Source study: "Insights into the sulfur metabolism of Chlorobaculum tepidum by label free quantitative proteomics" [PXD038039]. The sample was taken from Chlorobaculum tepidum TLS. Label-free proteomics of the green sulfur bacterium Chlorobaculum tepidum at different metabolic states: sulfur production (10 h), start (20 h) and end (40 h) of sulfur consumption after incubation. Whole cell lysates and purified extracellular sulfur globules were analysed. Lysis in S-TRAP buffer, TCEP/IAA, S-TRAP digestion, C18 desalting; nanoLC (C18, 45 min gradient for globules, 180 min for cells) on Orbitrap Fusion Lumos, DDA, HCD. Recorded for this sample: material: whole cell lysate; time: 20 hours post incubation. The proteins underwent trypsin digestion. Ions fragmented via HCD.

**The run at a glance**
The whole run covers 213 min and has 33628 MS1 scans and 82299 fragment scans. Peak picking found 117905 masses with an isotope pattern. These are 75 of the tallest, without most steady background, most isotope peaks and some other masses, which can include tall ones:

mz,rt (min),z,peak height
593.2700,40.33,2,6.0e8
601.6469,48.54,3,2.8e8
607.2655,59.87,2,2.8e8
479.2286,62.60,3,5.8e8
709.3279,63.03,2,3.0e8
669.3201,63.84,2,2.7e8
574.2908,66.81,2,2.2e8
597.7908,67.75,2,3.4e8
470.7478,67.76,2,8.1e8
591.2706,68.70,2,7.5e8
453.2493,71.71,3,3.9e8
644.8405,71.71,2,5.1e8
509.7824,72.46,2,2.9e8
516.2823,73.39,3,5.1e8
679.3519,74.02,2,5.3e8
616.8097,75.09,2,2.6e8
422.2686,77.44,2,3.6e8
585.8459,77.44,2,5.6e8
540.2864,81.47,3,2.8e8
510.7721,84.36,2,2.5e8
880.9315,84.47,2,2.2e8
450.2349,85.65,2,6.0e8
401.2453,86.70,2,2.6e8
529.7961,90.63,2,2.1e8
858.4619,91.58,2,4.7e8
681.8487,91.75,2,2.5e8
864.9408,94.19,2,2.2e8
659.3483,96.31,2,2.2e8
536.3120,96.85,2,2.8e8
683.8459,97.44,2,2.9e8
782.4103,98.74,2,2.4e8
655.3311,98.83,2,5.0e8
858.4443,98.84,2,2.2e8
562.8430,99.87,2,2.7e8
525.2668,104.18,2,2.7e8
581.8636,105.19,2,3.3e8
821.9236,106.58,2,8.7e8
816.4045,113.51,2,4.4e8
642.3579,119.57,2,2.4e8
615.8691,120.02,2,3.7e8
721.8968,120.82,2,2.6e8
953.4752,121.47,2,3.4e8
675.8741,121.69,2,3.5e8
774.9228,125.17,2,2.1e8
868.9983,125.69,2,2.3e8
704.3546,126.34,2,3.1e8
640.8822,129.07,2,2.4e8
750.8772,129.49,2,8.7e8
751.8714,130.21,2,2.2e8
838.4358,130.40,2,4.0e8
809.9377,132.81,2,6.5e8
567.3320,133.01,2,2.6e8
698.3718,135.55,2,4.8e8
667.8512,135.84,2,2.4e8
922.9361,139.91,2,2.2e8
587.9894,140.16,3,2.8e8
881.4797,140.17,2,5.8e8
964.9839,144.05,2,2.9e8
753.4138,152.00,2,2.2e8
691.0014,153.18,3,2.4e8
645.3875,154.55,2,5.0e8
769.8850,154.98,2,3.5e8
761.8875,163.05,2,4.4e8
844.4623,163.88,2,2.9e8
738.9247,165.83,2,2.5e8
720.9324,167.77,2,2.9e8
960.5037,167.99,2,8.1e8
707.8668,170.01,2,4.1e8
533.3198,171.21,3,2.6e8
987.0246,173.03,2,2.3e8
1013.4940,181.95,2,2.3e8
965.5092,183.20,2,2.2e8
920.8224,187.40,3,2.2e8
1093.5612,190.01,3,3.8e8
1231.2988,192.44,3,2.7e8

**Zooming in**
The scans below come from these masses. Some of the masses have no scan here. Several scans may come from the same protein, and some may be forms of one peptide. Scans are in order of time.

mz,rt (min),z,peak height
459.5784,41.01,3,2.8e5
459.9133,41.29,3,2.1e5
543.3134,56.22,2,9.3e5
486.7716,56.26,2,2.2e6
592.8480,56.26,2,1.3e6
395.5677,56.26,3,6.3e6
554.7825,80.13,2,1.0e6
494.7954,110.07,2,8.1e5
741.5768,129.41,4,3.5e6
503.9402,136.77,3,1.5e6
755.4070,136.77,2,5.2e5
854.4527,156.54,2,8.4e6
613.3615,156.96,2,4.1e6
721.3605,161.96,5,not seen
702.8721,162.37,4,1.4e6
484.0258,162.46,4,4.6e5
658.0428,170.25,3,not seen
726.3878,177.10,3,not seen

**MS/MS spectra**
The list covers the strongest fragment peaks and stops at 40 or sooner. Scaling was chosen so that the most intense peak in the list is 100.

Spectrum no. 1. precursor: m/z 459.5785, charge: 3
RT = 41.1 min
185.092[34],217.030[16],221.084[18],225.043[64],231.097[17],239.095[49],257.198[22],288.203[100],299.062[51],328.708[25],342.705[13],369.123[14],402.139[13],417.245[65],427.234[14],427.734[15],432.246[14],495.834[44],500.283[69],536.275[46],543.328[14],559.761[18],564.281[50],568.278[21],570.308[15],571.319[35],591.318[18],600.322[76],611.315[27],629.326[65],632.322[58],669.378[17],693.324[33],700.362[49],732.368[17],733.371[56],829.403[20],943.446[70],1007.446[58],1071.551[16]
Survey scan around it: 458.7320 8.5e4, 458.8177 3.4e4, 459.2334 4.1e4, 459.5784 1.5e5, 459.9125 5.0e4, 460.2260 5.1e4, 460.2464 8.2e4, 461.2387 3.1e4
Matched peaks: 288.203 (y2), 600.322 (y10-CH4SO^2+), 943.446 (y8-CH4SO), 500.283 (y4-CH4SO), 629.326 (y5-CH4SO), 417.245 (y3), 632.322 (y10^2+), 1007.446 (y8), 564.281 (y4), 700.362 (y6-CH4SO), 536.275 (y9-CH4SO^2+), 693.324 (y5), 568.278 (y9^2+), 829.403 (y7-CH4SO), 559.761 (y9-NH3^2+), 342.705 (b6^2+)
Match: IKKNEAEM(ox)EIR
Confidence: almost certain
From: Coenzyme A biosynthesis bifunctional protein CoaBC (dfp, Q8KFW3)

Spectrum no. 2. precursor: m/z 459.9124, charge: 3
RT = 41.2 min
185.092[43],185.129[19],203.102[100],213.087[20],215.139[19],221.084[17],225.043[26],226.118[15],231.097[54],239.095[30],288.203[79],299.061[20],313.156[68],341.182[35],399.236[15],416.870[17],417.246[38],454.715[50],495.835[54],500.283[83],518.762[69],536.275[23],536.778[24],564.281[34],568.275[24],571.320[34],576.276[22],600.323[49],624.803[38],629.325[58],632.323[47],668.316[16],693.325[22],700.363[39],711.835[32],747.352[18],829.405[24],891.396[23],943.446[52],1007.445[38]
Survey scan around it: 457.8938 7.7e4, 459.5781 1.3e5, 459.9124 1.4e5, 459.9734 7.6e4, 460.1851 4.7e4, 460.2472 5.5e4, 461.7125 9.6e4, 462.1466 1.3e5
Matched peaks: 500.283 (y4-CH4SO), 288.203 (y2), 629.325 (y5-CH4SO), 943.446 (y8-CH4SO), 600.323 (y10-CH4SO^2+), 632.323 (y10^2+), 700.363 (y6-CH4SO), 417.246 (y3), 1007.445 (y8), 564.281 (y4), 536.778 (y9-CH4SO^2+ iso1), 829.405 (y7-CH4SO), 568.275 (y9^2+), 536.275 (y9-CH4SO^2+), 693.325 (y5), 399.236 (y3-H2O)
Match: IKKNEAEM(ox)EIR isolated at M+1
Confidence: almost certain
From: Coenzyme A biosynthesis bifunctional protein CoaBC (dfp, Q8KFW3)

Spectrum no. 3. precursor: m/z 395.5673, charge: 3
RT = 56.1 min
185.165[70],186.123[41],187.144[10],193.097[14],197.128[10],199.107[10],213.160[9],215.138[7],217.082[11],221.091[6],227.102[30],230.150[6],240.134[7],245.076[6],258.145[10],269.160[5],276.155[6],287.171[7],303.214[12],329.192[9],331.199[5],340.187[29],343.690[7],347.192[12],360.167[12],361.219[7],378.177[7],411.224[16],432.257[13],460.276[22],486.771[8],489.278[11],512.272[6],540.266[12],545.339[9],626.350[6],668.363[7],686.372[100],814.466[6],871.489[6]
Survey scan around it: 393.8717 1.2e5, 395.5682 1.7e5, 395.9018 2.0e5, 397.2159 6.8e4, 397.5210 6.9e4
Matched peaks: 686.372 (y6), 185.165 (a2), 186.123 (internal GK), 227.102 (internal PE), 340.187 (internal PEL), 460.276 (y4), 411.224 (internal PELA), 540.266 (internal PELAE), 347.192 (y3), 199.107 (internal PE-CO), 258.145 (y2-H2O), 187.144 (internal IT-CO), 197.128 (internal IT-H2O), 213.160 (b2), 486.771 (y9^2+), 287.171 (internal TGK), 215.138 (internal IT), 668.363 (y6-H2O), 343.690 (y6^2+), 276.155 (y2), 871.489 (y8), 814.466 (y7), 269.160 (internal TGK-H2O)
Match: VITGKPELAEK
Confidence: almost certain
From: ACT domain-containing protein (CT0111, Q8KG57)

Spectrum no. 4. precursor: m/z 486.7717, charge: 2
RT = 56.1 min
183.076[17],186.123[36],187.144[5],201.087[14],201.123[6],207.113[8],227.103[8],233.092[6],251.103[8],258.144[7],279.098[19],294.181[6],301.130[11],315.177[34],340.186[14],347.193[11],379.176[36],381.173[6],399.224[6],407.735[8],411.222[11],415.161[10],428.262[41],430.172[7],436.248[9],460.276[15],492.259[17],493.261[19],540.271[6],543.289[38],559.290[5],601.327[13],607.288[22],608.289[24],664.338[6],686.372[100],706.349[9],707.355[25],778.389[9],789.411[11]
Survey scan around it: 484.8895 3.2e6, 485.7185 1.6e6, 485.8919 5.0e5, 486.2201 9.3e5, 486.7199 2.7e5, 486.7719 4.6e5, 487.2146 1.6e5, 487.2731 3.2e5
Relative to scan 3, the neutral mass is about 212.15 Da lighter. The two peak together, so the shorter may have broken off the longer in the ion source. Shared peaks include scan 3's y3, y4 and y6.
Matched peaks: 686.372 (y6), 460.276 (y4), 340.186 (internal PEL), 347.193 (y3), 411.222 (internal PELA), 436.248 (y8^2+), 407.735 (y7^2+), 258.144 (y2-H2O), 399.224 (y7-NH3^2+)
Match: TGKPELAEK
Confidence: almost certain
From: ACT domain-containing protein (CT0111, Q8KG57)

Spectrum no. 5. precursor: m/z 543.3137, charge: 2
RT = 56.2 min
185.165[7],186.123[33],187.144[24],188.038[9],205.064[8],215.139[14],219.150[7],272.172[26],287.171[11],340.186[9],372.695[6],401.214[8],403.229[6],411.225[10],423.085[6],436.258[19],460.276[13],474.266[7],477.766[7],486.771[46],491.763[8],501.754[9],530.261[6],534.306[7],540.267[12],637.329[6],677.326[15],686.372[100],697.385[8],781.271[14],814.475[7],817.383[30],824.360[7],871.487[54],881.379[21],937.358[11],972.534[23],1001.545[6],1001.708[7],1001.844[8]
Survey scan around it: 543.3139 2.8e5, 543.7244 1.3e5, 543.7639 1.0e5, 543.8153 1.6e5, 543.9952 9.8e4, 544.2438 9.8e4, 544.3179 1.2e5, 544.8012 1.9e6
Against scan 3, the neutral mass is about 99.07 Da lighter. Shared peaks include scan 3's y4, y6, y8 and y9^2+.
Matched peaks: 686.372 (y6), 871.487 (y8), 486.771 (y9^2+), 186.123 (internal GK), 187.144 (a2), 972.534 (y9), 215.139 (b2), 460.276 (y4), 540.267 (internal PELAE), 287.171 (internal TGK), 411.225 (internal PELA), 340.186 (internal PEL), 534.306 (precursor-H2O^2+), 477.766 (y9-H2O^2+)
Match: ITGKPELAEK
Confidence: almost certain
From: ACT domain-containing protein (CT0111, Q8KG57)

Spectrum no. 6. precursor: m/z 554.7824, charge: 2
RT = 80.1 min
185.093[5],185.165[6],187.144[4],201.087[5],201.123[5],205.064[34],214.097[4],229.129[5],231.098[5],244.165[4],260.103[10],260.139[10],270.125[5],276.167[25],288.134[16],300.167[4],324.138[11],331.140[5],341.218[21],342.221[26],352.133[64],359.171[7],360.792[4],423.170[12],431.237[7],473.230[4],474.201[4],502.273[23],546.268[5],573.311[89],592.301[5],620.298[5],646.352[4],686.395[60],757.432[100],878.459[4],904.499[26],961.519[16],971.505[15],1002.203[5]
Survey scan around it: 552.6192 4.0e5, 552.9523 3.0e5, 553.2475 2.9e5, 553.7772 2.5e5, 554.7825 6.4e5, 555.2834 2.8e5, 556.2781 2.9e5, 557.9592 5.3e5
Matched peaks: 757.432 (y8), 573.311 (y6), 352.133 (b3), 686.395 (y7), 205.064 (b2), 904.499 (y9), 502.273 (y5), 288.134 (b3-CH4SO), 961.519 (y10), 423.170 (b4), 324.138 (a3), 359.171 (b4-CH4SO), 431.237 (y4), 229.129 (y2-NH3), 546.268 (precursor-NH3^2+), 300.167 (y3-NH3)
Match: M(ox)GFAIAANAAR
Confidence: almost certain
From: Coenzyme A biosynthesis bifunctional protein CoaBC (dfp, Q8KFW3)

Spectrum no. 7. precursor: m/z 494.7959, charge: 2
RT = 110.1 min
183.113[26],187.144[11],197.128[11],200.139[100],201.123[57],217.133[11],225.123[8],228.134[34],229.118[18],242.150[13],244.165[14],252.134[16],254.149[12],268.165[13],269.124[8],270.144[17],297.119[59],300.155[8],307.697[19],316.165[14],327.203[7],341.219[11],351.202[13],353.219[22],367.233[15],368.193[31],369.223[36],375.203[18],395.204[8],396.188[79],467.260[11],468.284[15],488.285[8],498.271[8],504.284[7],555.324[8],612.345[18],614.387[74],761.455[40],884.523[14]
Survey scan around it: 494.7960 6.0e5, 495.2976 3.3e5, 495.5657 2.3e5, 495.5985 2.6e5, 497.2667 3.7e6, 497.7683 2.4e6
Matched peaks: 200.139 (a2), 614.387 (y6), 761.455 (y7), 228.134 (b2), 307.697 (y6^2+), 375.203 (b3), 270.144 (internal PAT), 252.134 (internal PAT-H2O), 468.284 (internal PATVV), 316.165 (internal FPA)
Match: NLFPATVVK
Confidence: highly likely
From: ABC transporter, ATP-binding protein (CT0668, Q8KEM0)

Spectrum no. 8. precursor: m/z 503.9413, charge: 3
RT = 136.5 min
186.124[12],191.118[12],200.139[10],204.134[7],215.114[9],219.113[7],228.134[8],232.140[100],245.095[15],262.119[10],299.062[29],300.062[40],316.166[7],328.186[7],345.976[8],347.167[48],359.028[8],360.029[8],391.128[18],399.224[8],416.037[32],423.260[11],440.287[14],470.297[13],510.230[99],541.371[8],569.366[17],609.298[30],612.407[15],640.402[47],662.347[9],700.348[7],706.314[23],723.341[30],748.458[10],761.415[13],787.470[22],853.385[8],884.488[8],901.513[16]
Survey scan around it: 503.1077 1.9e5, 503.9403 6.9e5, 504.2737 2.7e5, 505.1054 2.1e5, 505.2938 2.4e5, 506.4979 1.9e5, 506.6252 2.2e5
Matched peaks: 232.140 (y2), 510.230 (y4), 347.167 (y3), 640.402 (b6), 723.341 (y6), 609.298 (y5), 706.314 (y6-NH3), 787.470 (b7), 569.366 (b5), 901.513 (b8), 612.407 (a6), 470.297 (b4), 191.118 (internal AF-CO), 262.119 (internal FN), 215.114 (y2-NH3), 884.488 (b8-NH3), 541.371 (a5), 399.224 (internal DLVA), 853.385 (y7-NH3), 328.186 (internal DLV), 219.113 (internal AF)
Match: KLDLVAFNVYDGR
Confidence: almost certain
From: Coenzyme A biosynthesis bifunctional protein CoaBC (dfp, Q8KFW3)

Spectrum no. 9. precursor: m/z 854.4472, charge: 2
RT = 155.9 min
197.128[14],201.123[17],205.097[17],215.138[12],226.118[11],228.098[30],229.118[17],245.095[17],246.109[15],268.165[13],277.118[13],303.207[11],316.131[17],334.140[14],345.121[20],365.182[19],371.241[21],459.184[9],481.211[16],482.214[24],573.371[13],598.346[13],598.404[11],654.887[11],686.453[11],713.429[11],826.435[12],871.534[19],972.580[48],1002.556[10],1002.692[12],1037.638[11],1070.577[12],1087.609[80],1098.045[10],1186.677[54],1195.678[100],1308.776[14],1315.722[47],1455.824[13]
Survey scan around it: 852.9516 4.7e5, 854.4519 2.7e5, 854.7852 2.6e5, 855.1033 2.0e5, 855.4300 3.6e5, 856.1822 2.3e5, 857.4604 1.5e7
Matched peaks: 1087.609 (y10), 1186.677 (y11), 972.580 (y9), 1315.722 (y12), 228.098 (b3-H2O), 871.534 (y8), 316.131 (internal GFE-H2O), 246.109 (b3), 334.140 (internal GFE), 573.371 (y5), 1070.577 (y10-NH3), 686.453 (y6)
Match: TSGFEVDTNALTLLAR
Confidence: almost certain
From: Coenzyme A biosynthesis bifunctional protein CoaBC (dfp, Q8KFW3)
Probable second peptide in the scan: GGM(ox)TVSLSGVEAFLPGSQIDVKPVR (3+), giving 371.241 (y3), 598.404 (y5), 713.429 (y6), 1195.678 (y11), 1455.824 (y13)

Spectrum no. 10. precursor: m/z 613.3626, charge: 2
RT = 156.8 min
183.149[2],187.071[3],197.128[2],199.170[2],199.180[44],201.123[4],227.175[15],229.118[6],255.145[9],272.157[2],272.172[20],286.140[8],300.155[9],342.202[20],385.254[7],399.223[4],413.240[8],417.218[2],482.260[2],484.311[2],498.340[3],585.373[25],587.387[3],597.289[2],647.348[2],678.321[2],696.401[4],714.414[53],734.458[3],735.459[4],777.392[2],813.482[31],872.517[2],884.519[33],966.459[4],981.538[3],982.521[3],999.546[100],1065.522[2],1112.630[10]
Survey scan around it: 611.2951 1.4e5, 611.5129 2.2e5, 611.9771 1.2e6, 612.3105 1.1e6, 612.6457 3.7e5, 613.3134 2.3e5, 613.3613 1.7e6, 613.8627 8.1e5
Matched peaks: 999.546 (y9), 714.414 (y6), 199.180 (a2), 884.519 (y8), 813.482 (y7), 585.373 (y5), 272.172 (y2), 342.202 (b3), 227.175 (b2), 1112.630 (y10), 300.155 (internal LDA), 255.145 (y2-NH3), 286.140 (internal DAV), 413.240 (b4), 385.254 (y3), 229.118 (internal LD), 201.123 (internal SL), 399.223 (internal LDAV), 696.401 (y6-H2O), 498.340 (y4), 982.521 (y9-NH3), 187.071 (internal DA), 981.538 (y9-H2O)
Match: LLDAVESLLPR
Confidence: almost certain
From: Coenzyme A biosynthesis bifunctional protein CoaBC (dfp, Q8KFW3)

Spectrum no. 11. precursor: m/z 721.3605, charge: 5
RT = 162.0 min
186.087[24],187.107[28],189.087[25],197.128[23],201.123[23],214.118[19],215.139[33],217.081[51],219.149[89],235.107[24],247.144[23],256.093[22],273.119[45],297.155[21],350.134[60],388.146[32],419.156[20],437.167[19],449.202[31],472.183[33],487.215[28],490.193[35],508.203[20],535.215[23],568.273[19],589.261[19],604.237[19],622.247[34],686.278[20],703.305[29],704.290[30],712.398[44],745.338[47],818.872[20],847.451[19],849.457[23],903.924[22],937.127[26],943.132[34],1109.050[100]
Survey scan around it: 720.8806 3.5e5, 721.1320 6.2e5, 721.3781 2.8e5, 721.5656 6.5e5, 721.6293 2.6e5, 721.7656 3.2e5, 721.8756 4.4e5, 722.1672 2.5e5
Matched peaks: 1109.050 (y19^2+), 219.149 (a2), 745.338 (y12^2+), 943.132 (y25^3+), 247.144 (b2), 903.924 (y15^2+), 818.872 (y13^2+), 568.273 (y4), 847.451 (b8)
Match: FVSELSLATVSN(deam)HPVLTGIFPSHEAREDEYTR
Confidence: more likely than not
Close rivals: FVSELSLATVSNHPVLTGIFPSHEAREDEYTR isolated at M+1 - less likely
Either deamidation, or the instrument picked a heavier isotope.
From: Coenzyme A biosynthesis bifunctional protein CoaBC (dfp, Q8KFW3), if the peptide is right

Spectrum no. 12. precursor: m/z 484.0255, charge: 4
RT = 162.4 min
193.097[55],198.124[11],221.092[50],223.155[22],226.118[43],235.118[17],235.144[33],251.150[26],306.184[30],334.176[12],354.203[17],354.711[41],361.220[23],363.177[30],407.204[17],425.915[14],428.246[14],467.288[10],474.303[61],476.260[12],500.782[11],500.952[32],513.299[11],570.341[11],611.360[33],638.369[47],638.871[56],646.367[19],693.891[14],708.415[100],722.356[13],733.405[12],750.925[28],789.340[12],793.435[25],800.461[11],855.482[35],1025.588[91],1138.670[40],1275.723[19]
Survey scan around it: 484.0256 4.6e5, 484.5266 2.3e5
Matched peaks: 708.415 (y6), 1025.588 (y9), 474.303 (y4), 638.871 (y11^2+ iso1), 193.097 (internal GY-CO), 221.092 (internal GY), 638.369 (y11^2+), 226.118 (internal PQ), 354.711 (y6^2+), 1138.670 (y10), 855.482 (y7), 611.360 (y5), 500.952 (y13^3+), 306.184 (y5^2+), 363.177 (internal PQH), 750.925 (y13^2+), 251.150 (internal HL), 361.220 (y3), 223.155 (internal HL-CO), 646.367 (internal PQHLGL), 1275.723 (y11), 235.118 (internal PH), 425.915 (y11^3+), 428.246 (y7^2+), 693.891 (y12-NH3^2+), 334.176 (b3), 476.260 (internal PQHL), 513.299 (y9^2+), 198.124 (internal PQ-CO), 800.461 (y14^2+)
Match: LGYVPQHLGLFPHLSVR
Confidence: almost certain
From: ABC transporter, ATP-binding protein (CT0668, Q8KEM0)

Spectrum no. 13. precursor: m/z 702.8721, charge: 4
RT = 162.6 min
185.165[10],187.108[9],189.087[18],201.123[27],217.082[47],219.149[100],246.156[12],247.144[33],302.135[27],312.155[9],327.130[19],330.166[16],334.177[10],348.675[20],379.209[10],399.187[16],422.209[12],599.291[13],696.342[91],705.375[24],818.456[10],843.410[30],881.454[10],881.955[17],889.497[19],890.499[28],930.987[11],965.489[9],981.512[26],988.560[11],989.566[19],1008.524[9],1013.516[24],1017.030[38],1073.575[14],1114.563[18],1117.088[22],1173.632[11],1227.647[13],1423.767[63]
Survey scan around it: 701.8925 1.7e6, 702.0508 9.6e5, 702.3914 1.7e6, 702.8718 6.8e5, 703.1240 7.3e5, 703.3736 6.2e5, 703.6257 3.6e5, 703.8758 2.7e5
Matched peaks: 219.149 (a2), 696.342 (y6), 1423.767 (y13), 217.082 (internal SE), 1017.030 (y19^2+), 247.144 (b2), 843.410 (y7), 201.123 (internal LS), 981.512 (y18^2+), 1013.516 (y9), 1117.088 (y21^2+), 348.675 (y6^2+), 189.087 (internal SE-CO), 1114.563 (y10), 881.955 (y16^2+ iso1), 330.166 (internal SEL), 1073.575 (y20^2+), 599.291 (y5), 1227.647 (y11), 422.209 (y7^2+), 246.156 (y2), 1173.632 (y22^2+), 930.987 (y17^2+), 334.177 (b3), 881.454 (y16^2+), 187.108 (internal VS), 1008.524 (y19-NH3^2+), 312.155 (internal SEL-H2O)
Match: FVSELSLATVSNHPVLTGIFPSHEAR
Confidence: almost certain
From: Coenzyme A biosynthesis bifunctional protein CoaBC (dfp, Q8KFW3)

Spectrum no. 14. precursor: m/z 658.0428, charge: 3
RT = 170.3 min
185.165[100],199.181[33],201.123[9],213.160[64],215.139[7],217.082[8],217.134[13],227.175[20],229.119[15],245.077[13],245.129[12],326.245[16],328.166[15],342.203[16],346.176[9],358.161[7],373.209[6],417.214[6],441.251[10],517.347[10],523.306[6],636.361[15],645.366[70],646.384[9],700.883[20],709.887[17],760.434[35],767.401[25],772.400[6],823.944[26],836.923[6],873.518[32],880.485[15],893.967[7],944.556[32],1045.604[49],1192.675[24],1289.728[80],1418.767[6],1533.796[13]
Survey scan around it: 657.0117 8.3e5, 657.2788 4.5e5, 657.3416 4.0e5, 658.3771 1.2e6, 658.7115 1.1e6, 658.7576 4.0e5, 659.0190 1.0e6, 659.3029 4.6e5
Matched peaks: 185.165 (a2), 1289.728 (y11), 645.366 (y11^2+), 213.160 (b2), 1045.604 (y9), 760.434 (y6), 199.181 (internal LL-CO), 944.556 (y8), 873.518 (y7), 823.944 (y14^2+), 767.401 (y13^2+), 1192.675 (y10), 700.883 (y12-H2O^2+), 227.175 (internal LL), 709.887 (y12^2+), 342.203 (internal LLD), 326.245 (b3), 229.119 (internal LD), 328.166 (internal PFT-H2O), 636.361 (y11-H2O^2+), 880.485 (y15^2+), 1533.796 (y13), 245.077 (internal DE), 217.134 (internal PF-CO), 245.129 (internal PF), 517.347 (y4), 646.384 (y5), 201.123 (internal LD-CO), 346.176 (internal PFT), 217.082 (internal DE-CO), 358.161 (internal LDE), 215.139 (internal TL), 417.214 (internal PFTA), 523.306 (y9^2+), 1418.767 (y12)
Match: LVLLDEPFTALNETLRK
Confidence: almost certain
From: ABC transporter, ATP-binding protein (CT0668, Q8KEM0)

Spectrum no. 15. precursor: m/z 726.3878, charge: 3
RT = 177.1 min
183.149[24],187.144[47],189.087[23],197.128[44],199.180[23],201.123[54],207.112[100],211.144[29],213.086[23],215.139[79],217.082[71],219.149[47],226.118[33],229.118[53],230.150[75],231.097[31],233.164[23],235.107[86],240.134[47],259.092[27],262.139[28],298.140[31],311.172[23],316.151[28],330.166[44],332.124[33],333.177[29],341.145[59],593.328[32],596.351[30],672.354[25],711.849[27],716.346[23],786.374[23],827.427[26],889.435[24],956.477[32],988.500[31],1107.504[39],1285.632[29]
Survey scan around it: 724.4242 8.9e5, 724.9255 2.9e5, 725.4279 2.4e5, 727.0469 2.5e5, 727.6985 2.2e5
Matched peaks: 230.150 (a3), 240.134 (b3-H2O), 330.166 (internal DLT), 956.477 (y8), 593.328 (y5), 333.177 (y3), 1285.632 (y11), 262.139 (y2), 316.151 (y3-NH3), 711.849 (y12^2+), 827.427 (y7), 311.172 (b4-H2O)
Match: GLSALLVTHDLTEAYFLADK
Confidence: highly likely
From: ABC transporter, ATP-binding protein (CT0668, Q8KEM0)

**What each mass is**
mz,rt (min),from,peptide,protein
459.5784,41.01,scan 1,IKKNEAEM(ox)EIR,dfp
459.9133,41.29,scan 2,IKKNEAEM(ox)EIR isolated at M+1,dfp
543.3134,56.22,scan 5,ITGKPELAEK,ACT domain-containing protein (Q8KG57)
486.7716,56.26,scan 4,TGKPELAEK,ACT domain-containing protein (Q8KG57)
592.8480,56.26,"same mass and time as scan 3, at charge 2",VITGKPELAEK,ACT domain-containing protein (Q8KG57)
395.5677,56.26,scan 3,VITGKPELAEK,ACT domain-containing protein (Q8KG57)
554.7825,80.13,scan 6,M(ox)GFAIAANAAR,dfp
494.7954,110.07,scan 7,NLFPATVVK,"ABC transporter, ATP-binding protein (Q8KEM0)"
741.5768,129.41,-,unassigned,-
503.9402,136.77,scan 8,KLDLVAFNVYDGR,dfp
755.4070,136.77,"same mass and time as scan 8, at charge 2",KLDLVAFNVYDGR,dfp
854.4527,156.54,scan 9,TSGFEVDTNALTLLAR,dfp
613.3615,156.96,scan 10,LLDAVESLLPR,dfp
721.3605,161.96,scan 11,FVSELSLATVSN(deam)HPVLTGIFPSHEAREDEYTR (uncertain),"dfp, if the peptide is right"
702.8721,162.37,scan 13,FVSELSLATVSNHPVLTGIFPSHEAR,dfp
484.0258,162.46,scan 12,LGYVPQHLGLFPHLSVR,"ABC transporter, ATP-binding protein (Q8KEM0)"
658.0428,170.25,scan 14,LVLLDEPFTALNETLRK,"ABC transporter, ATP-binding protein (Q8KEM0)"
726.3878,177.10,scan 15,GLSALLVTHDLTEAYFLADK,"ABC transporter, ATP-binding protein (Q8KEM0)"

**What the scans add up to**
- Scans 1, 2, 6, 8, 9, 10 and 13: 6 peptides of Coenzyme A biosynthesis bifunctional protein CoaBC (dfp, Q8KFW3). These scans cover residues 45-70, 222-232, 296-306, 349-377 and 396-406 of its 406 residues. Scan 11 may belong here too.
- Scans 3, 4 and 5: 3 peptides of ACT domain-containing protein (CT0111, Q8KG57). These scans cover residues 47-57 of its 142 residues.
- Scans 7, 12, 14 and 15: 4 peptides of ABC transporter, ATP-binding protein (CT0668, Q8KEM0). These scans cover residues 74-90, 151-167, 181-200 and 235-243 of its 359 residues.